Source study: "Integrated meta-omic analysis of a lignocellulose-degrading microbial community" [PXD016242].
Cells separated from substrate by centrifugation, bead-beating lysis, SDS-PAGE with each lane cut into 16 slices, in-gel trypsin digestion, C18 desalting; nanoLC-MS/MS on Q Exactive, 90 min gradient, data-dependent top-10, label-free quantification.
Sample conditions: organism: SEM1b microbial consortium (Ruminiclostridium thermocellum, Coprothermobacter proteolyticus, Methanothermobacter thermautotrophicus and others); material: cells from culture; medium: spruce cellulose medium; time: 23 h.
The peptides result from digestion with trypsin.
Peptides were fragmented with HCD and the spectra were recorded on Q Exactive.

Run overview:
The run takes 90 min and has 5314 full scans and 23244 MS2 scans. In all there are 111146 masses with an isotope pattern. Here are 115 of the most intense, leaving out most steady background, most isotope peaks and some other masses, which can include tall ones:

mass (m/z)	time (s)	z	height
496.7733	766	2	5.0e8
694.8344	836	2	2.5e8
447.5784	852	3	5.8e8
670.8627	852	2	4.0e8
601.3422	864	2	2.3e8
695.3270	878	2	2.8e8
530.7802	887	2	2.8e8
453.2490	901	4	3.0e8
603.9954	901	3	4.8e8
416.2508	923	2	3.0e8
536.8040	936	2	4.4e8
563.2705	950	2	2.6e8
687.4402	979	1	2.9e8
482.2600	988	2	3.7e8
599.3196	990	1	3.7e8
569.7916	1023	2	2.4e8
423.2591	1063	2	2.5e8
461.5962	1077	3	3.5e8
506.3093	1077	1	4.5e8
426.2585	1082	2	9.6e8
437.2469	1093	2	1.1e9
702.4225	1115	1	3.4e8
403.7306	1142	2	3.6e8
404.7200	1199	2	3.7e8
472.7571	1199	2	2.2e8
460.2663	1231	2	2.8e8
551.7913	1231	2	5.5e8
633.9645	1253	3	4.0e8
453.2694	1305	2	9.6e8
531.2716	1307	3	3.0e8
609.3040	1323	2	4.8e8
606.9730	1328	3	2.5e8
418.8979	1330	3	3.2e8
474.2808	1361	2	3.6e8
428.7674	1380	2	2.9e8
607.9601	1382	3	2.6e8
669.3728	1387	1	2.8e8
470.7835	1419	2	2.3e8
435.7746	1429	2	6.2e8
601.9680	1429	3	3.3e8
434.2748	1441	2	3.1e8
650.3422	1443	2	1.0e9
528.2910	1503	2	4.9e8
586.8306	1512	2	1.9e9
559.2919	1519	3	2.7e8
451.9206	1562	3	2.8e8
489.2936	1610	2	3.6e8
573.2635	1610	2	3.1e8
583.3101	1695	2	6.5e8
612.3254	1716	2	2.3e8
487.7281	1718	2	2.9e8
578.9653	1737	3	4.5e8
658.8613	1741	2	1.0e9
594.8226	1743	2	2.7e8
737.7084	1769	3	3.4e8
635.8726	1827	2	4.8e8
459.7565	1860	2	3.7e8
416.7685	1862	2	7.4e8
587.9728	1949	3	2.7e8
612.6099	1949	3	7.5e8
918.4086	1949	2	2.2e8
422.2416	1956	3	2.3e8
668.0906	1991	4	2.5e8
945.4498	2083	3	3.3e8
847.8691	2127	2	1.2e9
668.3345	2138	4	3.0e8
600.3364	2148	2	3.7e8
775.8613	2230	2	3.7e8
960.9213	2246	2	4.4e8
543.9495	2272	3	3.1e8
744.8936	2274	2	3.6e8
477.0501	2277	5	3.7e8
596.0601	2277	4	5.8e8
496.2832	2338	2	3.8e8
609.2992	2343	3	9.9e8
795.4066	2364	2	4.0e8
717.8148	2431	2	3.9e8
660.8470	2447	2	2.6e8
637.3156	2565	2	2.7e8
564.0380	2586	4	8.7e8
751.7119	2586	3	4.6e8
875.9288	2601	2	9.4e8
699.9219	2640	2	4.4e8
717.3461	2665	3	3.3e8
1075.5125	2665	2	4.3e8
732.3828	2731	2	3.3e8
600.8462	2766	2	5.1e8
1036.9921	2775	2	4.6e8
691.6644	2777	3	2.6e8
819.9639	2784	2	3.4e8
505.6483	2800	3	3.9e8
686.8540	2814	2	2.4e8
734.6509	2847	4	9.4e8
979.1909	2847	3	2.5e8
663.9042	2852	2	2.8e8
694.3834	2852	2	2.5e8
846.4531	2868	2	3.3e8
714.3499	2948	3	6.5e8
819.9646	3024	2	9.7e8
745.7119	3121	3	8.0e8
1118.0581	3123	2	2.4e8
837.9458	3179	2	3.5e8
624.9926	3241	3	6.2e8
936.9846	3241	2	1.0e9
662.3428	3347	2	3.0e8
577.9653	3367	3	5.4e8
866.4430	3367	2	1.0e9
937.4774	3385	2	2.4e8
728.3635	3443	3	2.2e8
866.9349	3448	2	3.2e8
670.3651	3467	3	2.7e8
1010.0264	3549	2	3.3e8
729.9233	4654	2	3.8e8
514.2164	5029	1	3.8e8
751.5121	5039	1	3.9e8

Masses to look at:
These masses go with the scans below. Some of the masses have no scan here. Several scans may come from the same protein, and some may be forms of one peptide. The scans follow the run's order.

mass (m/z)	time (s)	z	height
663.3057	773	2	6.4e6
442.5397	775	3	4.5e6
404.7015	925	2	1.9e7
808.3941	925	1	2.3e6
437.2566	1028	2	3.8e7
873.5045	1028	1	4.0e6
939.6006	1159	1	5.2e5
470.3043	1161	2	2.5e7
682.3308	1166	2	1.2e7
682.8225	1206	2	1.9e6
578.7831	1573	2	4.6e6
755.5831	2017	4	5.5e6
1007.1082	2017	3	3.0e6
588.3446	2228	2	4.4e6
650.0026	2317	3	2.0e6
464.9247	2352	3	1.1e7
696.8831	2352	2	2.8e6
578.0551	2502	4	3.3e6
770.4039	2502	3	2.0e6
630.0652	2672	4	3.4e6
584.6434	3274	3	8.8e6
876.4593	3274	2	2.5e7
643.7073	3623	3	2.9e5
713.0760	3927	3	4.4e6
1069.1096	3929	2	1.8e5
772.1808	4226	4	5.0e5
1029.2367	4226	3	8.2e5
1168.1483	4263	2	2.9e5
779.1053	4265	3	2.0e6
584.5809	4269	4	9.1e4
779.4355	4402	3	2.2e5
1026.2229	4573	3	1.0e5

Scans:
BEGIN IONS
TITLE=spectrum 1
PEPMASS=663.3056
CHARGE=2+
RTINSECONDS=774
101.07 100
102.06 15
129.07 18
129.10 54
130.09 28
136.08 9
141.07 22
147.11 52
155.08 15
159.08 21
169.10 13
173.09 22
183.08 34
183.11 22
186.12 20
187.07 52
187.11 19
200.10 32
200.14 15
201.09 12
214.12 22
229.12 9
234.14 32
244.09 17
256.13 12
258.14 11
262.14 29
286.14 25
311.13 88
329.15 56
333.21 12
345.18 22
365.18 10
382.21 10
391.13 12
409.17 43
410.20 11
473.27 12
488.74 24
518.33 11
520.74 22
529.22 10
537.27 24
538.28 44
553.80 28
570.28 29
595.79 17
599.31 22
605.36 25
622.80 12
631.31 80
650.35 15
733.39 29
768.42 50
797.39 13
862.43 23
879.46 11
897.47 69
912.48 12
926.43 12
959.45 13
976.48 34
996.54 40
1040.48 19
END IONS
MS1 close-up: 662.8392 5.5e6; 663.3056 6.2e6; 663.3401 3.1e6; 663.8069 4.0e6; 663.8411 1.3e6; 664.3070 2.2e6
Peak annotations:
y1 +K: 147.11
y2 +D: 262.14
y3 +M(ox): 409.17
y4 +K: 537.27
y5 +L: 650.35
y6 +M(ox): 797.39
y7 +E: 926.43
y8 +N: 1040.48
y8++: 520.74
y9++ +V: 570.28
b2 +AD: 187.07
b3 +V: 286.14
b5 +NE: 529.22
y1-H2O: 129.10
y1-NH3: 130.09
y3-CH4SO: 345.18
y4-CH4SO: 473.27
y6-CH4SO: 733.39
y7-CH4SO: 862.43
y8-CH4SO: 976.48
y8-CH4SO++: 488.74
y9-CH4SO++: 538.28
a2: 159.08
a3: 258.14
precursor-CH4SO++: 631.31
internal DVN: 329.15
internal NEM(ox): 391.13
immonium E: 102.06
Peptide call: ADVNEM(ox)LKM(ox)DK
Confidence in the match: 99%

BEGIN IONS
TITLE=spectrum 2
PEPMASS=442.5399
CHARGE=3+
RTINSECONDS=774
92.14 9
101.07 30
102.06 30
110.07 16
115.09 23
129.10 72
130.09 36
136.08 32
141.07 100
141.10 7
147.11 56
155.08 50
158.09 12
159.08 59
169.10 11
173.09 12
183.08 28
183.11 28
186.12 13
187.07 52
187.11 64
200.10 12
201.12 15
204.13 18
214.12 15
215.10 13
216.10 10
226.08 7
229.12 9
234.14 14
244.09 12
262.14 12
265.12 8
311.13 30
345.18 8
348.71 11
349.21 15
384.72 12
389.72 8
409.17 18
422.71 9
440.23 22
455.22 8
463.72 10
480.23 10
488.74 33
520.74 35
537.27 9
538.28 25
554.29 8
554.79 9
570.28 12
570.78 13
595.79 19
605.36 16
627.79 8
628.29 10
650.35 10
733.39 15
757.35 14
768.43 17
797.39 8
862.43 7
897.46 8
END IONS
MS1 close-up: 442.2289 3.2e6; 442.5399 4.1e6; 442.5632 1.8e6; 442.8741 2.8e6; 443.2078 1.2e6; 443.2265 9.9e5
The same neutral mass as scan 1, in a different charge state and at about the same time. Recurring here: that scan's y1, y2, y3, y4, y5, y6, y8++ and y9++.
Peak annotations:
y1 +K: 147.11
y2 +D: 262.14
y3 +M(ox): 409.17
y4 +K: 537.27
y5 +L: 650.35
y6 +M(ox): 797.39
y7++ +E: 463.72
y8++ +N: 520.74
y9++ +V: 570.28
y10++ +D: 627.79
b2 +AD: 187.07
y1-H2O: 129.10
y1-NH3: 130.09
y3-CH4SO: 345.18
y6-CH4SO: 733.39
y7-CH4SO: 862.43
y8-CH4SO++: 488.74
y9-CH4SO++: 538.28
y10-CH4SO++: 595.79
a2: 159.08
immonium E: 102.06
y9++ isotope: 570.78
y10++ isotope: 628.29
Peptide call: ADVNEM(ox)LKM(ox)DK
Confidence in the match: 99%

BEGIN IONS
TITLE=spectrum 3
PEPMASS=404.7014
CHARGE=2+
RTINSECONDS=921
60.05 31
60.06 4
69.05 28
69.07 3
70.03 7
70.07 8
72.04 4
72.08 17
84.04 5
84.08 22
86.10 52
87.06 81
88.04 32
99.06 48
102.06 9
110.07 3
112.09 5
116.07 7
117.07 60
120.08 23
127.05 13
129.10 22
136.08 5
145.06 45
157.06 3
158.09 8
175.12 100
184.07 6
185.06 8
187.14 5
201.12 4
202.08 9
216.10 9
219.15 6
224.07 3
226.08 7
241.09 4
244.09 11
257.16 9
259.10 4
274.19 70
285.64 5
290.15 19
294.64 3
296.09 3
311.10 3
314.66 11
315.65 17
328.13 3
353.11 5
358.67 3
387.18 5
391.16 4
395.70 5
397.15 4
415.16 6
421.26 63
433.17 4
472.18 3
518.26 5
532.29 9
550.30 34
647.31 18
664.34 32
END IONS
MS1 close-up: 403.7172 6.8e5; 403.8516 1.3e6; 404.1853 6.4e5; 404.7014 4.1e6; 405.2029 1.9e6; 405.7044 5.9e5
Peak annotations:
y1 +R: 175.12
y2 +V: 274.19
y3 +F: 421.26
y4 +E: 550.30
y5 +N: 664.34
b2 +GS: 145.06
b3 +N: 259.10
y1-NH3: 158.09
y2-NH3: 257.16
y4-H2O: 532.29
y5-NH3: 647.31
b2-H2O: 127.05
b3-H2O: 241.09
a2: 117.07
precursor-H2O++: 395.70
internal SN-H2O: 184.07
internal SN: 202.08
internal NE-CO: 216.10
internal NE-H2O: 226.08
internal NE: 244.09
internal NEF: 391.16
immonium S: 60.05
immonium V: 72.08
immonium E-H2O: 84.04
immonium N: 87.06
immonium E: 102.06
immonium R-NH3: 112.09
immonium F: 120.08
Peptide call: GSNEFVR
Confidence in the match: 99%

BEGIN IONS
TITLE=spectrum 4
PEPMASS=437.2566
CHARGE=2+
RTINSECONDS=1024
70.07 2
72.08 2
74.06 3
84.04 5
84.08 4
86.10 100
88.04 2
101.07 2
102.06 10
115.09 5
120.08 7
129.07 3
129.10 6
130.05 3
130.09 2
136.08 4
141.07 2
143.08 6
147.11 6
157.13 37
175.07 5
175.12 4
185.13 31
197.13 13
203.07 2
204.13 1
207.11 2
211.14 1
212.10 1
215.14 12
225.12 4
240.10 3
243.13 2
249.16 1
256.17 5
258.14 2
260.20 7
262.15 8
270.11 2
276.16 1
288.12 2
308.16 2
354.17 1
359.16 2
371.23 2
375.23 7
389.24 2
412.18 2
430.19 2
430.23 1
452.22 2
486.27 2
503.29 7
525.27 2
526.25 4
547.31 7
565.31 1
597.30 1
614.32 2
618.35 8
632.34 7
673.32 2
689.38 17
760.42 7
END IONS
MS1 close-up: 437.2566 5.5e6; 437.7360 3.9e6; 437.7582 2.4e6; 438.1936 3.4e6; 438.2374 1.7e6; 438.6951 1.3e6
Peak annotations:
y1 +K: 147.11
y2 +L: 260.20
y3 +E: 389.24
y5 +GT: 547.31
y6 +A: 618.35
y7 +A: 689.38
y8 +A: 760.42
b2 +LA: 185.13
b3 +A: 256.17
y1-H2O: 129.10
y1-NH3: 130.09
y3-H2O: 371.23
a2: 157.13
internal AG-CO: 101.07
internal AA-CO: 115.09
internal AG: 129.07
internal AA: 143.08
internal EL-CO: 215.14
internal EL-H2O: 225.12
internal EL: 243.13
internal GTE-H2O: 270.11
internal GTE: 288.12
internal AGTE: 359.16
immonium T: 74.06
immonium E-H2O: 84.04
immonium K-NH3: 84.08
immonium L/I: 86.10
immonium E: 102.06
Peptide call: LAAAGTELK
Confidence in the match: 99%

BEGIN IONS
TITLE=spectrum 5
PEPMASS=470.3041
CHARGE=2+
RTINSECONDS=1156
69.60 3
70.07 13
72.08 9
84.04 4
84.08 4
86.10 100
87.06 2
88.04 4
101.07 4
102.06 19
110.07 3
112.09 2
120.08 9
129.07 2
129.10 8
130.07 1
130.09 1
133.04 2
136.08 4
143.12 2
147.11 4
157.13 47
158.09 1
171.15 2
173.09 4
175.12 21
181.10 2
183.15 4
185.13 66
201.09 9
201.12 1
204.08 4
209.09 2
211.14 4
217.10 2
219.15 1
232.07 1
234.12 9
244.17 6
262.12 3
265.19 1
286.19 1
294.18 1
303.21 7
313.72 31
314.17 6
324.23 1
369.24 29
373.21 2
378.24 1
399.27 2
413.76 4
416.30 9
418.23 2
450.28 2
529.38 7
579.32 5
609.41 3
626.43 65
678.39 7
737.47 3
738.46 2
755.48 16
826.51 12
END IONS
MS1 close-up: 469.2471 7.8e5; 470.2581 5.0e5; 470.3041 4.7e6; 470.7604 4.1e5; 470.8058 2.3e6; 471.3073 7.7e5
Peak annotations:
y1 +R: 175.12
y2 +K: 303.21
y3 +L: 416.30
y4 +L: 529.38
y4++: 265.19
y5 +P: 626.43
y5++: 313.72
y6 +E: 755.48
y6++: 378.24
y7 +A: 826.51
y7++: 413.76
b2 +LA: 185.13
b3 +E: 314.17
y1-NH3: 158.09
y2-NH3: 286.19
y3-NH3: 399.27
y5-NH3: 609.41
y6-H2O: 737.47
y6-H2O++: 369.24
a2: 157.13
internal AE-CO: 173.09
internal PL-CO: 183.15
internal AE: 201.09
internal PL: 211.14
internal PLL: 324.23
immonium P: 70.07
immonium E-H2O: 84.04
immonium K-NH3: 84.08
immonium L/I: 86.10
immonium E: 102.06
immonium R-NH3: 112.09
Peptide call: LAEPLLKR
Confidence in the match: 99%

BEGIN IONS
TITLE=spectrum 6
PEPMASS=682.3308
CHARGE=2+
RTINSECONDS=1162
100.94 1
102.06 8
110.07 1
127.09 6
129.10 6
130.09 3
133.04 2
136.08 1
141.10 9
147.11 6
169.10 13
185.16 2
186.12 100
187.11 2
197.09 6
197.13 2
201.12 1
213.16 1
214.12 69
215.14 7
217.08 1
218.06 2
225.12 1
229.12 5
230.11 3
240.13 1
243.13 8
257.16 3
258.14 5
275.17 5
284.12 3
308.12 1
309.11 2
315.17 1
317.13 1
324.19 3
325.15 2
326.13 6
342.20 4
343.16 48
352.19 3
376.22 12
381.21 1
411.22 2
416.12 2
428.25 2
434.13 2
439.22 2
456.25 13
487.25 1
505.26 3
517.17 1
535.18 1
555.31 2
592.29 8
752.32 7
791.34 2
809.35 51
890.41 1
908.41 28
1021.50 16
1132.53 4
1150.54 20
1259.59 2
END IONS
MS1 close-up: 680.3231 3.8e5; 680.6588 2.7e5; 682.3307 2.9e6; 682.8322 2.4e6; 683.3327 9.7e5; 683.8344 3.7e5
Peak annotations:
y1 +K: 147.11
y2 +Q: 275.17
y3 +T: 376.22
y4 +E: 505.26
y5 +S: 592.29
y6 +C(cam): 752.32
y7 +G: 809.35
y8 +V: 908.41
y9 +L: 1021.50
y10 +E: 1150.54
b2 +NV: 214.12
b3 +E: 343.16
b4 +L: 456.25
b5 +V: 555.31
y1-H2O: 129.10
y1-NH3: 130.09
y2-H2O: 257.16
y2-NH3: 258.14
y4-H2O: 487.25
y7-H2O: 791.34
y8-H2O: 890.41
y10-H2O: 1132.53
b2-NH3: 197.09
b3-H2O: 325.15
b3-NH3: 326.13
b4-NH3: 439.22
a2: 186.12
a3: 315.17
a4: 428.25
internal LV-CO: 185.16
internal VE-CO: 201.12
internal LV: 213.16
internal EL-CO: 215.14
internal SE: 217.08
internal GC(cam): 218.06
internal EL-H2O: 225.12
internal VE: 229.12
internal TQ: 230.11
internal EL: 243.13
internal VGC(cam): 317.13
internal VEL-H2O: 324.19
internal VEL: 342.20
internal GC(cam)SE: 434.13
immonium E: 102.06
immonium C(cam): 133.04
Peptide call: NVELVGC(cam)SETQK
Confidence in the match: 99%

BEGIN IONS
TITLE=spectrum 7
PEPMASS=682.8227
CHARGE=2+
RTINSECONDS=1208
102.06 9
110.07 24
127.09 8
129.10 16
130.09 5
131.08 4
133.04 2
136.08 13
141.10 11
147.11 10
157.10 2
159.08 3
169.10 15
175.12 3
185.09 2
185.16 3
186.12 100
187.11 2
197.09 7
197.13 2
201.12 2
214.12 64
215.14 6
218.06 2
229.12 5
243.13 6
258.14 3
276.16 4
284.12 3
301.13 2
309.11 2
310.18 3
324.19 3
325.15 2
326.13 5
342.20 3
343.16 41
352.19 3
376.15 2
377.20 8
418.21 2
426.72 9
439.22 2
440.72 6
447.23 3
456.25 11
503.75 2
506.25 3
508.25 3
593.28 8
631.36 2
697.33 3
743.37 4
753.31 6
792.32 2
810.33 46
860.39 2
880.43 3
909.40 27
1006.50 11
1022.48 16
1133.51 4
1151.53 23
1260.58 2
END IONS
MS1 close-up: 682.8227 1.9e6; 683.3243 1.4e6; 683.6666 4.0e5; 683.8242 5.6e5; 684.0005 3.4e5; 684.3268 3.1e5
Compared with scan 6, this peptide measures about 0.98 Da heavier. The peaks in common include scan 6's b2, b3, b4 and y1. Moved by the same mass: that scan's y2 to 276.16, y3 to 377.20, y4 to 506.25, y5 to 593.28, y6 to 753.31.
Peak annotations:
y1 +K: 147.11
y2 +Q(deam): 276.16
y3 +T: 377.20
y4 +E: 506.25
y5 +S: 593.28
y6 +C(cam): 753.31
y7 +G: 810.33
y8 +V: 909.40
y9 +L: 1022.48
y10 +E: 1151.53
b2 +NV: 214.12
b3 +E: 343.16
b4 +L: 456.25
y1-H2O: 129.10
y1-NH3: 130.09
y2-H2O: 258.14
y7-H2O: 792.32
y10-H2O: 1133.51
b2-NH3: 197.09
b3-H2O: 325.15
b3-NH3: 326.13
b4-NH3: 439.22
a2: 186.12
internal VG: 157.10
internal VE-CO: 201.12
internal EL-CO: 215.14
internal GC(cam): 218.06
internal VE: 229.12
internal EL: 243.13
internal VEL-H2O: 324.19
internal VEL: 342.20
immonium E: 102.06
immonium C(cam): 133.04
Peptide call: NVELVGC(cam)SETQ(deam)K
Confidence in the match: 99%

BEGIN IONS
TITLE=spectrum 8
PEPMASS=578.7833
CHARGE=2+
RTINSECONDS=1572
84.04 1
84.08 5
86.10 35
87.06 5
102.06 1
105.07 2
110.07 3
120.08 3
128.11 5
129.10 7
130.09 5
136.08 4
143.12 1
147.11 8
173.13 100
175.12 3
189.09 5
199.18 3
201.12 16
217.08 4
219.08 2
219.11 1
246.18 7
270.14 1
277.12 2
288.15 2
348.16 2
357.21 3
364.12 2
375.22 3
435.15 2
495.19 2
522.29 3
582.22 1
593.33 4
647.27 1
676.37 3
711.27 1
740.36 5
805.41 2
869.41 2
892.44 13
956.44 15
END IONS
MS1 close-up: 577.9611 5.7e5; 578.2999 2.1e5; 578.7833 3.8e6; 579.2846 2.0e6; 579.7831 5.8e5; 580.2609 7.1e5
Peak annotations:
y1 +K: 147.11
y2 +V: 246.18
y3 +Q(deam): 375.22
y4 +F: 522.29
y5 +A: 593.33
y6 +M(ox): 740.36
y7 +E: 869.41
y8 +S: 956.44
b2 +SI: 201.12
b3 +S: 288.15
y1-H2O: 129.10
y1-NH3: 130.09
y3-H2O: 357.21
y6-CH4SO: 676.37
y7-CH4SO: 805.41
y8-CH4SO: 892.44
b3-H2O: 270.14
a2: 173.13
internal SE-CO: 189.09
internal SE: 217.08
internal M(ox)A: 219.08
internal AF: 219.11
internal FQ(deam): 277.12
internal AFQ(deam): 348.16
internal SEM(ox): 364.12
internal SEM(ox)A: 435.15
internal EM(ox)AF: 495.19
immonium E-H2O: 84.04
immonium K-NH3: 84.08
immonium L/I: 86.10
immonium E: 102.06
immonium F: 120.08
Peptide call: SISEM(ox)AFQ(deam)VK
Confidence in the match: 99%

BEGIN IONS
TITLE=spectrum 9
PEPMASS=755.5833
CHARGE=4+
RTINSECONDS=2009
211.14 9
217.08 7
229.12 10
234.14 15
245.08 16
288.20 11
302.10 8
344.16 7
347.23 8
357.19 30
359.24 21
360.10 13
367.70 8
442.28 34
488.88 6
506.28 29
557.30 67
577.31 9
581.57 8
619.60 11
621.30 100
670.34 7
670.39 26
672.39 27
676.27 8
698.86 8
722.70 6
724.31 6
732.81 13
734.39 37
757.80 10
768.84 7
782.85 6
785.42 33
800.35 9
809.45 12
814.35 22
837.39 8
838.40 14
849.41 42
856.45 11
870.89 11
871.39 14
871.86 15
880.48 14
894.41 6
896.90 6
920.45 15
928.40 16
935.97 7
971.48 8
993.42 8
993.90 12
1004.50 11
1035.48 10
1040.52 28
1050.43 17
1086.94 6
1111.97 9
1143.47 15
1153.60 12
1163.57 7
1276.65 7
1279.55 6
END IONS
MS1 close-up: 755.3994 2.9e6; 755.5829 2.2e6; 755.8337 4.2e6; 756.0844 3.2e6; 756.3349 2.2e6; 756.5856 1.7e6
Peak annotations:
y2 +IR: 288.20
y3 +A: 359.24
y4 +M(ox): 506.28
y5 +D: 621.30
y6 +I: 734.39
y6++: 367.70
y7 +D: 849.41
y8 +A: 920.45
y9 +D: 1035.48
y11 +DE: 1279.55
b2 +IP: 211.14
b8: 837.39
b9 +G: 894.41
b13++: 732.81
b13+++: 488.88
b14++ +Y: 814.35
b15++ +I: 870.89
b16++ +D: 928.40
b18++ +ED: 1050.43
b19+++ +A: 724.31
b20++ +D: 1143.47
b21+++ +I: 800.35
y4-CH4SO: 442.28
y5-CH4SO: 557.30
y6-CH4SO: 670.39
y7-CH4SO: 785.42
y8-CH4SO: 856.45
y9-CH4SO: 971.48
internal DE-CO: 217.08
internal ID: 229.12
internal DE: 245.08
internal DAD: 302.10
internal PVM(ox): 344.16
internal DED: 360.10
b15++ isotope: 871.39
Peptide call: IPVM(ox)GHADGIC(cam)HC(cam)YIDEDADIDM(ox)AIR
Confidence in the match: 99%

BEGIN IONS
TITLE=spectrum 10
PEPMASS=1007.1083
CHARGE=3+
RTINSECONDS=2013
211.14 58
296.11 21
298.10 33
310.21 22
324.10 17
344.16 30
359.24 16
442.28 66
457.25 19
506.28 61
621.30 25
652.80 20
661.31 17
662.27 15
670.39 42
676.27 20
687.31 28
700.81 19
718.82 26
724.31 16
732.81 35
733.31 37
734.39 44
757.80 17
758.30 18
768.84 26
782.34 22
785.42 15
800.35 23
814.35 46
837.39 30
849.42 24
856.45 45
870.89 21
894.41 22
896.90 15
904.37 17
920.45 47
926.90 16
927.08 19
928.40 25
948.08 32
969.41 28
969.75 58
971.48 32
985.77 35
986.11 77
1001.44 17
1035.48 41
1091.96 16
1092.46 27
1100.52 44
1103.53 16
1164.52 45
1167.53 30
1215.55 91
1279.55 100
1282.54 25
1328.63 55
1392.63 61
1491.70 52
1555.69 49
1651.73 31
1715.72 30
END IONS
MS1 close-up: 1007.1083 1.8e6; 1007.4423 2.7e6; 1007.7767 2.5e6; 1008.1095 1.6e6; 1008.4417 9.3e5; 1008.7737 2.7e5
The same neutral mass as scan 9, in a different charge state and at about the same time. Recurring here: that scan's y3, y4, y5, y6, y7, y8, y9 and y11.
Peak annotations:
y3 +AIR: 359.24
y4 +M(ox): 506.28
y5 +D: 621.30
y6 +I: 734.39
y7 +D: 849.42
y8 +A: 920.45
y9 +D: 1035.48
y10 +E: 1164.52
y11 +D: 1279.55
y12 +I: 1392.63
y13 +Y: 1555.69
y14 +C(cam): 1715.72
y15++ +H: 926.90
y18++ +GIC(cam): 1091.96
y25+++: 969.41
b2 +IP: 211.14
b3 +V: 310.21
b4 +M(ox): 457.25
b8: 837.39
b9 +G: 894.41
b11 +IC(cam): 1167.53
b12++ +H: 652.80
b13++ +C(cam): 732.81
b14++ +Y: 814.35
b15++ +I: 870.89
b16++ +D: 928.40
y4-CH4SO: 442.28
y6-CH4SO: 670.39
y7-CH4SO: 785.42
y8-CH4SO: 856.45
y9-CH4SO: 971.48
y10-CH4SO: 1100.52
y11-CH4SO: 1215.55
y12-CH4SO: 1328.63
y13-CH4SO: 1491.70
y14-CH4SO: 1651.73
b11-CH4SO: 1103.53
precursor-CH4SO+++: 985.77
precursor-NH3+++: 1001.44
internal C(cam)Y-CO: 296.11
internal C(cam)H: 298.10
internal C(cam)Y: 324.10
internal PVM(ox): 344.16
b13++ isotope: 733.31
y25+++ isotope: 969.75
precursor-CH4SO+++ isotope: 986.11
y18++ isotope: 1092.46
Peptide call: IPVM(ox)GHADGIC(cam)HC(cam)YIDEDADIDM(ox)AIR
Confidence in the match: 99%

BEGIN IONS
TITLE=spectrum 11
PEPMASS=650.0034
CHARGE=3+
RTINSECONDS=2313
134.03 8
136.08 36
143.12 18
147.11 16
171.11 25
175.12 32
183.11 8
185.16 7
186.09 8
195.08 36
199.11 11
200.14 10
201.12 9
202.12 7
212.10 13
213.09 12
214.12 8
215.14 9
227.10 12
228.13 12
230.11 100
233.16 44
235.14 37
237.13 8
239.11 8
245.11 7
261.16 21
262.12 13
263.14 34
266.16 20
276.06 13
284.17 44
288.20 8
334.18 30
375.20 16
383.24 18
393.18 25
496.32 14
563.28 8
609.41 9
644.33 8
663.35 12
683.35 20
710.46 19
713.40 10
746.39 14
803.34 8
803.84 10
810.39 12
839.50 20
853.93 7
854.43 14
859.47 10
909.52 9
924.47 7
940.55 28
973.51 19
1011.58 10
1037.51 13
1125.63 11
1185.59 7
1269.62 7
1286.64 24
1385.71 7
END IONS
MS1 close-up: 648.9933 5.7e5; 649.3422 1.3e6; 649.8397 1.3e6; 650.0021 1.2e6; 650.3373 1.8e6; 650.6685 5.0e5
Peak annotations:
y1 +K: 147.11
y2 +H: 284.17
y3 +V: 383.24
y4 +L: 496.32
y5 +L: 609.41
y6 +T: 710.46
y7 +E: 839.50
y8 +T: 940.55
y9 +A: 1011.58
y11 +C(cam)N(deam): 1286.64
y12 +V: 1385.71
b2 +TQ: 230.11
b3 +Y: 393.18
b5 +VA: 563.28
y2-H2O: 266.16
y11-NH3: 1269.62
b2-H2O: 212.10
b2-NH3: 213.09
a2: 202.12
precursor-NH3+++: 644.33
internal YVA: 334.18
immonium Y: 136.08
Peptide call: TQYVAVC(cam)N(deam)ATETLLVHK
Confidence in the match: 98%

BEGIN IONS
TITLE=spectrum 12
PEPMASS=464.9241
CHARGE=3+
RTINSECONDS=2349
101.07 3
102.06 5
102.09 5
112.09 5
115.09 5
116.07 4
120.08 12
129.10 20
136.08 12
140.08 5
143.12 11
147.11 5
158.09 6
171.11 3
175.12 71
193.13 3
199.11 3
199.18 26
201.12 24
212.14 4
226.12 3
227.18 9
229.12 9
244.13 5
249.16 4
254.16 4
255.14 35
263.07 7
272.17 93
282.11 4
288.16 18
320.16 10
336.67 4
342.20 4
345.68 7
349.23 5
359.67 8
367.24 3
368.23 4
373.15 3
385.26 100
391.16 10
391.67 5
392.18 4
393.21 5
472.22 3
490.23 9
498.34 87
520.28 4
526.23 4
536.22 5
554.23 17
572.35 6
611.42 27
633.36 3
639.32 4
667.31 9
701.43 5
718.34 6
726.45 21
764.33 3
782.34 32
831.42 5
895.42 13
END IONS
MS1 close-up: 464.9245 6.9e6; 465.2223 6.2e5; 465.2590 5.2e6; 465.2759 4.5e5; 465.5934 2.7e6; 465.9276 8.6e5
Peak annotations:
y1 +R: 175.12
y2 +P: 272.17
y3 +I: 385.26
y3++: 193.13
y4 +I: 498.34
y5 +L: 611.42
y6 +D: 726.45
b2 +M(ox)D: 263.07
b3 +K: 391.16
b4 +Y: 554.23
b5 +I: 667.31
b6 +D: 782.34
b6++: 391.67
b7 +L: 895.42
y1-NH3: 158.09
y2-H2O: 254.16
y2-NH3: 255.14
y3-H2O: 367.24
y3-NH3: 368.23
b3-H2O: 373.15
b4-CH4SO: 490.23
b4-H2O: 536.22
b6-CH4SO: 718.34
b6-H2O: 764.33
b7-CH4SO: 831.42
a4: 526.23
a5: 639.32
internal LI-CO: 199.18
internal ID-CO: 201.12
internal LI: 227.18
internal ID: 229.12
internal DK: 244.13
internal IDL: 342.20
internal YID: 392.18
internal DKYI: 520.28
immonium R-NH3: 112.09
immonium Y: 136.08
Peptide call: M(ox)DKYIDLIIPR
Confidence in the match: 99%

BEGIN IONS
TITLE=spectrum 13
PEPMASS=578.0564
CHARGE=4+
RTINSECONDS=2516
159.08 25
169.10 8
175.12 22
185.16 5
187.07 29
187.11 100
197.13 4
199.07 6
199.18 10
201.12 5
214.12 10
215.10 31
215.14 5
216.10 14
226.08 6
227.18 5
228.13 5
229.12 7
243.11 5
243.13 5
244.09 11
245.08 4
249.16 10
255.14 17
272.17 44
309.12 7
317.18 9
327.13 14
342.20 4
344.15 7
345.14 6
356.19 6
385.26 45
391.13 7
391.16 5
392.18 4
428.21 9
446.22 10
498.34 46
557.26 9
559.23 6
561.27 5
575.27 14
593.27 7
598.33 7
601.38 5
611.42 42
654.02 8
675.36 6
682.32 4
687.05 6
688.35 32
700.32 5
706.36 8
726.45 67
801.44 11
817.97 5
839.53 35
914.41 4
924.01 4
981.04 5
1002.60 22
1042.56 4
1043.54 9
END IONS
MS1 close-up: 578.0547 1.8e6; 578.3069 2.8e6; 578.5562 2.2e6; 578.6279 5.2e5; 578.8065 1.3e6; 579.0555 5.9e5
Against scan 12, the neutral mass is about 916.45 Da heavier. Shared peaks include that scan's y1, y2, y3, y4, y5 and y6.
Peak annotations:
y1 +R: 175.12
y2 +P: 272.17
y3 +I: 385.26
y4 +I: 498.34
y5 +L: 611.42
y6 +D: 726.45
y7 +I: 839.53
y8 +Y: 1002.60
y16+++: 675.36
b2 +AD: 187.07
y2-NH3: 255.14
a2: 159.08
internal DV-CO: 187.11
internal LI-CO: 199.18
internal ID-CO: 201.12
internal VN: 214.12
internal DV: 215.10
internal NE-CO: 216.10
internal NE-H2O: 226.08
internal LI: 227.18
internal ID: 229.12
internal NE: 244.09
internal IDL: 342.20
internal NEM(ox): 391.13
internal KM(ox)D: 391.16
internal YID: 392.18
Peptide call: ADVNEM(ox)LKM(ox)DKYIDLIIPR
Confidence in the match: 99%

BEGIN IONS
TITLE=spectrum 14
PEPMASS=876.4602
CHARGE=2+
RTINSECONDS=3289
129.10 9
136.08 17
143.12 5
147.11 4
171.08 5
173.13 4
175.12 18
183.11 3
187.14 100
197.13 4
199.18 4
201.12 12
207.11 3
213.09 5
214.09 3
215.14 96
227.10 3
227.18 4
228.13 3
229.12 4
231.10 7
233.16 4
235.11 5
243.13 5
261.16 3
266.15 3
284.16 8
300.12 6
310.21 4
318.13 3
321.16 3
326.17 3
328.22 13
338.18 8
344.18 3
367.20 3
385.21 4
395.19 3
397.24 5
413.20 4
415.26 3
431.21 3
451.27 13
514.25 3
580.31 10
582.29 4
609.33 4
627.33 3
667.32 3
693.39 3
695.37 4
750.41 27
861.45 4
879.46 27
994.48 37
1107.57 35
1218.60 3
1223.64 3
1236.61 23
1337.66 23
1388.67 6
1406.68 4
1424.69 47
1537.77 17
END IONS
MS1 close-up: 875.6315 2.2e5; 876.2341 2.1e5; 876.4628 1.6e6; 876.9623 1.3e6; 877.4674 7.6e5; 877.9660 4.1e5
Peak annotations:
y1 +R: 175.12
y2 +Y: 338.18
y3 +L: 451.27
y4 +E: 580.31
y5 +L: 693.39
y6 +G: 750.41
y7 +E: 879.46
y8 +D: 994.48
y9 +L: 1107.57
y10 +E: 1236.61
y11 +T: 1337.66
y12 +S: 1424.69
y13 +L: 1537.77
b2 +TL: 215.14
b3 +L: 328.22
b4 +S: 415.26
y2-NH3: 321.16
y7-H2O: 861.45
y10-H2O: 1218.60
y12-H2O: 1406.68
b2-H2O: 197.13
b3-H2O: 310.21
b4-H2O: 397.24
b6-H2O: 627.33
a2: 187.14
internal LS-CO: 173.13
internal LS-H2O: 183.11
internal LL-CO: 199.18
internal LS: 201.12
internal TE-H2O: 213.09
internal LL: 227.18
internal LD: 229.12
internal TE: 231.10
internal EL: 243.13
internal STE-H2O: 300.12
internal STE: 318.13
internal TEL-H2O: 326.17
internal TEL: 344.18
internal LSTE: 431.21
immonium Y: 136.08
Peptide call: TLLSTELDEGLELYR
Confidence in the match: 99%

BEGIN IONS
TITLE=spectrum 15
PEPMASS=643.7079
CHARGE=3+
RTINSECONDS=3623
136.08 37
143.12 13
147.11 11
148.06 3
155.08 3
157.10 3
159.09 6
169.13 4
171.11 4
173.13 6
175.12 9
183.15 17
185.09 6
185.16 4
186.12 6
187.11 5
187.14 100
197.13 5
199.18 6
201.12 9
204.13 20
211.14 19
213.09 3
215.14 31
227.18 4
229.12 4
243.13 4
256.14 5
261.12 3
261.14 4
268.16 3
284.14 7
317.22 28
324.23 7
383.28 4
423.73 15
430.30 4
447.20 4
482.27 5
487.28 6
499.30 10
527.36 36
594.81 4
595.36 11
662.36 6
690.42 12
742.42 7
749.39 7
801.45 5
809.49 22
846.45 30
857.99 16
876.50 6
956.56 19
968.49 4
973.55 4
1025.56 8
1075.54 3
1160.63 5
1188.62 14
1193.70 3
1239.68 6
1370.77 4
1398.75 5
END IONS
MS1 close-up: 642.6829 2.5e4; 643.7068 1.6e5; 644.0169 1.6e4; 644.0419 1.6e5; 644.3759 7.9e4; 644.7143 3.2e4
Peak annotations:
y1 +K: 147.11
y2 +G: 204.13
y3 +L: 317.22
y4 +I: 430.30
y5 +P: 527.36
y6 +Y: 690.42
y7 +W: 876.50
y8 +P: 973.55
y8++: 487.28
y13++: 801.45
y14++ +L: 857.99
b2 +TL: 215.14
b7: 809.49
b8 +F: 956.56
b10 +PW: 1239.68
y2-H2O: 186.12
y2-NH3: 187.11
b2-H2O: 197.13
a2: 187.14
internal LG-CO: 143.12
internal LG: 171.11
internal PI-CO: 183.15
internal PD-CO: 185.09
internal LL-CO: 199.18
internal PI: 211.14
internal PD: 213.09
internal LL: 227.18
internal PW-CO: 256.14
internal YP: 261.12
internal PW: 284.14
internal PIL: 324.23
internal LLR: 383.28
internal PWY: 447.20
internal LRPD: 482.27
immonium Y: 136.08
immonium W: 159.09
Peptide call: TLLLRPDFPWYPILGK
Confidence in the match: 99%

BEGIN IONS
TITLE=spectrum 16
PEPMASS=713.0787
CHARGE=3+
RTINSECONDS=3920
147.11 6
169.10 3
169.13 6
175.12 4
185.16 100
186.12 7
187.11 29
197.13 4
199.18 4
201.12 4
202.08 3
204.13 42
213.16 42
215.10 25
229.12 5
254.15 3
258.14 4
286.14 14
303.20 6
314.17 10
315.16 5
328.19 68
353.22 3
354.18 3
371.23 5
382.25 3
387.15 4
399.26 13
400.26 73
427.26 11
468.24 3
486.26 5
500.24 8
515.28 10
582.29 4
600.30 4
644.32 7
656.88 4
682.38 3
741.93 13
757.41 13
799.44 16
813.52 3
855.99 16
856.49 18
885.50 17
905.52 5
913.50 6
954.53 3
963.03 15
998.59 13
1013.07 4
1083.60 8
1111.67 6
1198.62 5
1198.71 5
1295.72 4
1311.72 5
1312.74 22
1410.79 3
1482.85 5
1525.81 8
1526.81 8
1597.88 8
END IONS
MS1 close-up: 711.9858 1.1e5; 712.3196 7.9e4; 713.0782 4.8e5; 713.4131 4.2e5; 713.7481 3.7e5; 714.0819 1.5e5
Peak annotations:
y1 +K: 147.11
y2 +G: 204.13
y3 +V: 303.20
y4 +P: 400.26
y5 +D: 515.28
y5++: 258.14
y6 +E: 644.32
y7 +L: 757.41
y8 +K: 885.50
y9 +I: 998.59
y10 +L: 1111.67
y11 +S: 1198.71
y12 +N: 1312.74
y12++: 656.88
y14 +GI: 1482.85
y14++: 741.93
y15 +D: 1597.88
y15++: 799.44
y16++ +I: 855.99
y17++ +V: 905.52
y18++ +D: 963.03
b2 +IV: 213.16
b3 +D: 328.19
b4 +V: 427.26
y2-H2O: 186.12
y2-NH3: 187.11
y4-H2O: 382.25
y12-NH3: 1295.72
a2: 185.16
a4: 399.26
internal PV-CO: 169.13
internal PV: 197.13
internal SL: 201.12
internal NS: 202.08
internal VD: 215.10
internal ID: 229.12
internal PVG: 254.15
internal IDG: 286.14
internal VDV: 314.17
internal INS: 315.16
internal KLE-H2O: 353.22
internal KLE: 371.23
internal KLED: 486.26
y16++ isotope: 856.49
Peptide call: IVDVIDGINSLIKLEDPVGK
Confidence in the match: 99%

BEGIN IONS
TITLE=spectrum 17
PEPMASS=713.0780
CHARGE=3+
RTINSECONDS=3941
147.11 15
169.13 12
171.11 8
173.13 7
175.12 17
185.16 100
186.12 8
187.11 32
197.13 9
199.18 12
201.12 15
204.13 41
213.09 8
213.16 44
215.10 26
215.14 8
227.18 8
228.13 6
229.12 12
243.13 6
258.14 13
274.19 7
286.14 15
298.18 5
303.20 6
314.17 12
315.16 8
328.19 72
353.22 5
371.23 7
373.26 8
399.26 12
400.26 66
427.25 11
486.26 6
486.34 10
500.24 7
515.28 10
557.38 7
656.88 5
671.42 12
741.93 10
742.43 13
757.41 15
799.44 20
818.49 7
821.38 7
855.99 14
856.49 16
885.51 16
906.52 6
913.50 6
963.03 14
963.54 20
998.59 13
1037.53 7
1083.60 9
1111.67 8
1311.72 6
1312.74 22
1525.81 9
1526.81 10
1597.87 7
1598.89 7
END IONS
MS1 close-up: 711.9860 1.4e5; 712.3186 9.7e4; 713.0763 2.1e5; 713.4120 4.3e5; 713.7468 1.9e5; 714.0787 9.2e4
The same precursor as scan 16 and at about the same time. Shared peaks include scan 16's y10, y12, y12++, y14++, y15, y15++, y16++ and y18++.
Peak annotations:
y1 +K: 147.11
y2 +G: 204.13
y3 +V: 303.20
y4 +P: 400.26
y5 +D: 515.28
y5++: 258.14
y7 +LE: 757.41
y8 +K: 885.51
y9 +I: 998.59
y10 +L: 1111.67
y12 +NS: 1312.74
y12++: 656.88
y14++ +GI: 741.93
y15 +D: 1597.87
y15++: 799.44
y16++ +I: 855.99
y18++ +DV: 963.03
b2 +IV: 213.16
b3 +D: 328.19
b4 +V: 427.25
y2-H2O: 186.12
y2-NH3: 187.11
a2: 185.16
a4: 399.26
internal PV-CO: 169.13
internal GI: 171.11
internal SL-CO: 173.13
internal PV: 197.13
internal LI-CO: 199.18
internal SL: 201.12
internal DP: 213.09
internal VD: 215.10
internal LE-CO: 215.14
internal LI: 227.18
internal IN: 228.13
internal ID: 229.12
internal LE: 243.13
internal IDG: 286.14
internal VDV: 314.17
internal INS: 315.16
internal KLE-H2O: 353.22
internal KLE: 371.23
internal KLED: 486.26
y14++ isotope: 742.43
y16++ isotope: 856.49
y18++ isotope: 963.54
y15 isotope: 1598.89
Peptide call: IVDVIDGINSLIKLEDPVGK
Confidence in the match: 99%

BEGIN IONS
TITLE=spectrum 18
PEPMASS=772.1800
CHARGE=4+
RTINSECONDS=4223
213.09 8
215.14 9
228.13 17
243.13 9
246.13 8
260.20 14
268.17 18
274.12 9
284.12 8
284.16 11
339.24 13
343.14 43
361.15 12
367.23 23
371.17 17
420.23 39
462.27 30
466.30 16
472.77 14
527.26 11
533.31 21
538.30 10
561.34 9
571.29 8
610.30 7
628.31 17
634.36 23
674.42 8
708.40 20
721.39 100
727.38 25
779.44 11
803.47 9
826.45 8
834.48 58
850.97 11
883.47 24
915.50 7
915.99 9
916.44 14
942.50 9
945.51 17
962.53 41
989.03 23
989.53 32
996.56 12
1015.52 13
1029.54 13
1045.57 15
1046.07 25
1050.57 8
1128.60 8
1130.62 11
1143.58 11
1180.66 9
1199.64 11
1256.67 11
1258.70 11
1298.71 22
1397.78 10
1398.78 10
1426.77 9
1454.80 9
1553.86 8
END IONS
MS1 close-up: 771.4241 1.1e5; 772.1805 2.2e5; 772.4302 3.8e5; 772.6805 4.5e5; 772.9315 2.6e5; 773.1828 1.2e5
Peak annotations:
y2 +LK: 260.20
y3 +C(cam): 420.23
y4 +L: 533.31
y5 +T: 634.36
y6 +S: 721.39
y7 +I: 834.48
y8 +Q: 962.53
y15++: 850.97
y16++ +E: 915.50
y17++ +F: 989.03
y18++ +I: 1045.57
y20++ +GI: 1130.62
b3 +VTC(cam): 361.15
b5 +PI: 571.29
b6 +G: 628.31
b7 +V: 727.38
b8 +V: 826.45
b9 +G: 883.47
b10 +I: 996.56
y8-NH3: 945.51
y8-H2O++: 472.77
b3-H2O: 343.14
b6-H2O: 610.30
internal PD: 213.09
internal TL: 215.14
internal VQ: 228.13
internal LC(cam)-CO: 246.13
internal PIG: 268.17
internal LC(cam): 274.12
internal PDA: 284.12
internal PIGV: 367.23
internal C(cam)PI: 371.17
internal PIGVV: 466.30
y16++ isotope: 915.99
y17++ isotope: 989.53
y18++ isotope: 1046.07
Peptide call: VTC(cam)PIGVVGIIFESRPDALVQISTLC(cam)LK
Confidence in the match: 99%

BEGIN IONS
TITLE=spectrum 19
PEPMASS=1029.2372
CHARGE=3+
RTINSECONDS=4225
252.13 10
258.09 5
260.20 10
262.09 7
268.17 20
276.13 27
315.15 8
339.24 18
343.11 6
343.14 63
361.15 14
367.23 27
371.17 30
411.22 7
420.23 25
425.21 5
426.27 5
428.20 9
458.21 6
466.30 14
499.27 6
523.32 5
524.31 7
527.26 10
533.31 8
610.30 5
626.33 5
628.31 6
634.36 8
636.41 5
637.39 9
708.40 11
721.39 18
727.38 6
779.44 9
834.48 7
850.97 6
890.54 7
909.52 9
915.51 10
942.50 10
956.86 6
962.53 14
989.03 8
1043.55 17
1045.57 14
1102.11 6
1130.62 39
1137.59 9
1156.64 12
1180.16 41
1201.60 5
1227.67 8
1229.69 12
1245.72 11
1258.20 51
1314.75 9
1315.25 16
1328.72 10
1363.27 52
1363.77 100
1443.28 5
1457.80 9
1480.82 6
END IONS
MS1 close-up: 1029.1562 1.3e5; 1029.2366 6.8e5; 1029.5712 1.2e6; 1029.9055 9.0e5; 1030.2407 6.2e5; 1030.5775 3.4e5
The same neutral mass as scan 18, in a different charge state and at about the same time. Recurring here: that scan's y5, y6, y7, y8, y15++, y17++, y18++ and y20++.
Peak annotations:
y2 +LK: 260.20
y3 +C(cam): 420.23
y4 +L: 533.31
y5 +T: 634.36
y6 +S: 721.39
y7 +I: 834.48
y8 +Q: 962.53
y11 +ALV: 1245.72
y13 +PD: 1457.80
y15++ +SR: 850.97
y17++ +FE: 989.03
y18++ +I: 1045.57
y19++ +I: 1102.11
y20++ +G: 1130.62
y21++ +V: 1180.16
y22++ +V: 1229.69
y23++ +G: 1258.20
y24++ +I: 1314.75
y25++ +P: 1363.27
y26++ +C(cam): 1443.28
b3 +VTC(cam): 361.15
b4 +P: 458.21
b6 +IG: 628.31
b7 +V: 727.38
b3-H2O: 343.14
b6-H2O: 610.30
internal C(cam)P: 258.09
internal TC(cam): 262.09
internal PIG: 268.17
internal PIGV: 367.23
internal C(cam)PI: 371.17
internal C(cam)PIG: 428.20
internal PIGVV: 466.30
internal PIGVVG: 523.32
y24++ isotope: 1315.25
y25++ isotope: 1363.77
Peptide call: VTC(cam)PIGVVGIIFESRPDALVQISTLC(cam)LK
Confidence in the match: 99%

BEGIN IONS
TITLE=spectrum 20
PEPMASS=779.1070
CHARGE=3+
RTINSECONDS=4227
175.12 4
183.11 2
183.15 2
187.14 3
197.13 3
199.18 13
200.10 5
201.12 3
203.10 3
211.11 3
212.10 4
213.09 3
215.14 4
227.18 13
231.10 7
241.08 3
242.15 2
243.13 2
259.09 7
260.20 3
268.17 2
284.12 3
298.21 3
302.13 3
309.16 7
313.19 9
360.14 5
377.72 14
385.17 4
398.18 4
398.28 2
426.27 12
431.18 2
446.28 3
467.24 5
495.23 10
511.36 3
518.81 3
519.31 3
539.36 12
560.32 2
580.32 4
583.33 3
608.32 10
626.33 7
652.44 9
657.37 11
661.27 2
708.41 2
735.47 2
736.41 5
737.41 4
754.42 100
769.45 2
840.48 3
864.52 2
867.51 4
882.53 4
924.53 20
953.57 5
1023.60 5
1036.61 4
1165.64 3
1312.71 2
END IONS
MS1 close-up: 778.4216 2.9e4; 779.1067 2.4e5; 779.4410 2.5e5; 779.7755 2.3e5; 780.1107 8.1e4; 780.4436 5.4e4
Peak annotations:
y2 +IK: 260.20
y3 +W: 446.28
y4 +N: 560.32
y5 +P: 657.37
y6 +P: 754.42
y6++: 377.72
y7 +I: 867.51
y8 +G: 924.53
y9 +V: 1023.60
b2 +IL: 227.18
b3 +A: 298.21
b4 +Q: 426.27
b5 +I: 539.36
b6 +I: 652.44
b8 +TE: 882.53
b9 +A: 953.57
b12 +TEE: 1312.71
b7-H2O: 735.47
b8-H2O: 864.52
b10-H2O: 1036.61
b11-H2O: 1165.64
a2: 199.18
a4: 398.28
a5: 511.36
internal IT-CO: 187.14
internal IT-H2O: 197.13
internal AQ: 200.10
internal TE-CO: 203.10
internal PN: 212.10
internal TE-H2O: 213.09
internal IT: 215.14
internal TE: 231.10
internal EE-H2O: 241.08
internal QI: 242.15
internal EE: 259.09
internal GIP: 268.17
internal TEA-H2O: 284.12
internal TEA: 302.13
internal PPN: 309.16
internal LAQ: 313.19
internal TEE: 360.14
internal PNW: 398.18
internal EATE: 431.18
internal PPNW: 495.23
internal PPNWI: 608.32
Peptide call: ILAQIITEATEEVGIPPNWIK
Confidence in the match: 99%

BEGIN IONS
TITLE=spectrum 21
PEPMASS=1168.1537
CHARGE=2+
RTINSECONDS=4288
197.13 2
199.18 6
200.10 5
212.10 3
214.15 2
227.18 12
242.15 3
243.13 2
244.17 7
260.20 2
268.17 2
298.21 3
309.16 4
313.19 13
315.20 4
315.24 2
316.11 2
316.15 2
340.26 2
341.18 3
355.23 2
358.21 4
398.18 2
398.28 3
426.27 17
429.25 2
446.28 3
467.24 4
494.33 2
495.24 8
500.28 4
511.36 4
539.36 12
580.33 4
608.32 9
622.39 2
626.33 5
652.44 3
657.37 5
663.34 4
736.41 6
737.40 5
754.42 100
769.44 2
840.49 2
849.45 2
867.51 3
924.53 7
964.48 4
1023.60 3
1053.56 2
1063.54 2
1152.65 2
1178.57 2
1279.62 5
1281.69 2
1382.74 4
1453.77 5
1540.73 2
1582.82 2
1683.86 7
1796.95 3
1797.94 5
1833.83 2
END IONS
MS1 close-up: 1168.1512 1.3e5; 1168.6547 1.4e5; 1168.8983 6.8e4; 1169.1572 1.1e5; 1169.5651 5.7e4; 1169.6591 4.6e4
The same neutral mass as scan 20, at another charge. Recurring here: that scan's b6, y2, y3, y5, y6, y7, y8 and y9.
Peak annotations:
y2 +IK: 260.20
y3 +W: 446.28
y5 +PN: 657.37
y6 +P: 754.42
y7 +I: 867.51
y8 +G: 924.53
y9 +V: 1023.60
y10 +E: 1152.65
y11 +E: 1281.69
y12 +T: 1382.74
y13 +A: 1453.77
y14 +E: 1582.82
y15 +T: 1683.86
y16 +I: 1796.95
b2 +IL: 227.18
b3 +A: 298.21
b4 +Q: 426.27
b5 +I: 539.36
b6 +I: 652.44
y3-NH3: 429.25
y6-NH3: 737.40
a2: 199.18
a4: 398.28
a5: 511.36
internal AQ: 200.10
internal PN: 212.10
internal QI-CO: 214.15
internal QI: 242.15
internal GIP: 268.17
internal PPN: 309.16
internal LAQ: 313.19
internal QII: 355.23
internal PNW: 398.18
internal PPNW: 495.24
internal PPNWI: 608.32
y16 isotope: 1797.94
Peptide call: ILAQIITEATEEVGIPPNWIK
Confidence in the match: 99%

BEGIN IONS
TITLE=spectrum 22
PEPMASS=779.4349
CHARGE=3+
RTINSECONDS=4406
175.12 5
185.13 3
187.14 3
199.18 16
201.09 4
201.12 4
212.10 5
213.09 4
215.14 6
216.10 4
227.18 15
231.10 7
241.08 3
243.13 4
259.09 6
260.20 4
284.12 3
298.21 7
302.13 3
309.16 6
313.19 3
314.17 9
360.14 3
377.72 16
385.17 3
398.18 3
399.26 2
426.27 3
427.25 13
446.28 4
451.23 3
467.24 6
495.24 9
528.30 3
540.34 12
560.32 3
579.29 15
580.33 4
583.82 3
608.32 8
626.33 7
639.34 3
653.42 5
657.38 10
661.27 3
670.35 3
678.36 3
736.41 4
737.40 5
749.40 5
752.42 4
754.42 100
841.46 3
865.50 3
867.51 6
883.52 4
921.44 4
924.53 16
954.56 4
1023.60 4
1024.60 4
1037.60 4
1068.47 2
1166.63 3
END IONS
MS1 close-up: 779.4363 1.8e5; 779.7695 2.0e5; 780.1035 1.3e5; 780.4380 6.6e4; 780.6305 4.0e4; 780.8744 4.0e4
Compared with scan 20, this peptide measures about 0.98 Da heavier. The peaks in common include scan 20's y3, y4, y5, y6, y6++, y7, y8 and y9. Shifted by that mass: scan 20's b4 to 427.25, b5 to 540.34, b6 to 653.42, b8 to 883.52, b9 to 954.56.
Peak annotations:
y2 +IK: 260.20
y3 +W: 446.28
y4 +N: 560.32
y5 +P: 657.38
y6 +P: 754.42
y6++: 377.72
y7 +I: 867.51
y8 +G: 924.53
y9 +V: 1023.60
b2 +IL: 227.18
b3 +A: 298.21
b4 +Q(deam): 427.25
b5 +I: 540.34
b6 +I: 653.42
b8 +TE: 883.52
b9 +A: 954.56
y6-NH3: 737.40
b8-H2O: 865.50
b11-H2O: 1166.63
a2: 199.18
a4: 399.26
internal LA: 185.13
internal IT-CO: 187.14
internal AQ(deam): 201.09
internal PN: 212.10
internal TE-H2O: 213.09
internal IT: 215.14
internal TE: 231.10
internal EE-H2O: 241.08
internal Q(deam)I: 243.13
internal EE: 259.09
internal TEA-H2O: 284.12
internal TEA: 302.13
internal PPN: 309.16
internal LAQ(deam): 314.17
internal TEE: 360.14
internal PNW: 398.18
internal PPNW: 495.24
internal PPNWI: 608.32
y9 isotope: 1024.60
Peptide call: ILAQ(deam)IITEATEEVGIPPNWIK
Confidence in the match: 98%

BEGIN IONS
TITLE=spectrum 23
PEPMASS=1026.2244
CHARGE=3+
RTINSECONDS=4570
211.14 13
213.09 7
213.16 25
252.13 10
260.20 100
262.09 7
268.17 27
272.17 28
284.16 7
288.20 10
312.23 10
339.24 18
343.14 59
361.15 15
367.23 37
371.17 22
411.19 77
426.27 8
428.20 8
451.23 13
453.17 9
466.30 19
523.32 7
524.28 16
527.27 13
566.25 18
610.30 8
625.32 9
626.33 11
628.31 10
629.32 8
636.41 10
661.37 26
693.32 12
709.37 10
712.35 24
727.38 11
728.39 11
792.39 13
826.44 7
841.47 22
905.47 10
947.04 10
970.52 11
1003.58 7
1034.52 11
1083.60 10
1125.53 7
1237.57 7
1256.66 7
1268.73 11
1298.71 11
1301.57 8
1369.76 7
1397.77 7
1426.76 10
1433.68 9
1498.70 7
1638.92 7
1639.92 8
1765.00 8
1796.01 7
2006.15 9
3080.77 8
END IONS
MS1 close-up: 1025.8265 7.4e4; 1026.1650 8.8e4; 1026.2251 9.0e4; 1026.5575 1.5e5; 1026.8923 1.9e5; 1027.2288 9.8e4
Peak annotations:
y2 +LK: 260.20
y3 +C(triox): 411.19
y4 +L: 524.28
y5 +T: 625.32
y6 +S: 712.35
b3 +VTC(cam): 361.15
b6 +PIG: 628.31
b7 +V: 727.38
b8 +V: 826.44
b3-H2O: 343.14
b6-H2O: 610.30
b7-H2O: 709.37
internal PIG: 268.17
internal PIGV: 367.23
internal C(cam)PI: 371.17
internal C(cam)PIG: 428.20
internal STLC(triox): 453.17
internal PIGVV: 466.30
internal PIGVVG: 523.32
Peptide call: VTC(cam)PIGVVGIIFESRPDALVQISTLC(triox)LK
Confidence in the match: 35%
Alternative assignments: anything else, 65%

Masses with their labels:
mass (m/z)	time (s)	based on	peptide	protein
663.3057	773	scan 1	ADVNEM(ox)LKM(ox)DK	proA
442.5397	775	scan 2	ADVNEM(ox)LKM(ox)DK	proA
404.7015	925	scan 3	GSNEFVR	proA
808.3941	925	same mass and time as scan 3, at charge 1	GSNEFVR	proA
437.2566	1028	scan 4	LAAAGTELK	proA
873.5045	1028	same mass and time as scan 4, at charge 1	LAAAGTELK	proA
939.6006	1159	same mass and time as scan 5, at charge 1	LAEPLLKR	proA
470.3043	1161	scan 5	LAEPLLKR	proA
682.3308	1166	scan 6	NVELVGC(cam)SETQK	proA
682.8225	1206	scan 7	NVELVGC(cam)SETQ(deam)K	proA
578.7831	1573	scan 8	SISEM(ox)AFQ(deam)VK	proA
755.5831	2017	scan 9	IPVM(ox)GHADGIC(cam)HC(cam)YIDEDADIDM(ox)AIR	proA
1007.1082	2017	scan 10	IPVM(ox)GHADGIC(cam)HC(cam)YIDEDADIDM(ox)AIR	proA
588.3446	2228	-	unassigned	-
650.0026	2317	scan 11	TQYVAVC(cam)N(deam)ATETLLVHK	proA
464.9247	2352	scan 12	M(ox)DKYIDLIIPR	proA
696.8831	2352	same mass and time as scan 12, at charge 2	M(ox)DKYIDLIIPR	proA
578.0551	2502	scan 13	ADVNEM(ox)LKM(ox)DKYIDLIIPR	proA
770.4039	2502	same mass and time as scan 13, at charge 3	ADVNEM(ox)LKM(ox)DKYIDLIIPR	proA
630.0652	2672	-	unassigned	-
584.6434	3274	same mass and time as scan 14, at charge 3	TLLSTELDEGLELYR	proA
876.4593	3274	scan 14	TLLSTELDEGLELYR	proA
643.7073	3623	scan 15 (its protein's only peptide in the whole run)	TLLLRPDFPWYPILGK	Uncharacterized protein (A3DDM6) (rests on one peptide)
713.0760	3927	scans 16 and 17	IVDVIDGINSLIKLEDPVGK	proA
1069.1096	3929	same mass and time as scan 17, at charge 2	IVDVIDGINSLIKLEDPVGK	proA
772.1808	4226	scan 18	VTC(cam)PIGVVGIIFESRPDALVQISTLC(cam)LK	proA
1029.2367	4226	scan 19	VTC(cam)PIGVVGIIFESRPDALVQISTLC(cam)LK	proA
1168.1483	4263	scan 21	ILAQIITEATEEVGIPPNWIK	proA
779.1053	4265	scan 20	ILAQIITEATEEVGIPPNWIK	proA
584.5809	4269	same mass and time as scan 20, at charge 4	ILAQIITEATEEVGIPPNWIK	proA
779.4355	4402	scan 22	ILAQ(deam)IITEATEEVGIPPNWIK	proA
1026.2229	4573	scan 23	VTC(cam)PIGVVGIIFESRPDALVQISTLC(triox)LK (only a guess)	proA, if the peptide is right

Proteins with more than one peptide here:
- Scans 1, 2, 3, 4, 5, 6, 7, 8, 9, 10, 11, 12, 13, 14, 16, 17, 18, 19, 20, 21 and 22: 14 peptides of Gamma-glutamyl phosphate reductase (proA, A3DC22, Acetivibrio thermocellus). These scans cover residues 2-11, 17-25, 59-66, 74-136, 155-175, 181-206, 214-239, 246-262 and 280-291 of its 431 residues. Scan 23 may belong here too.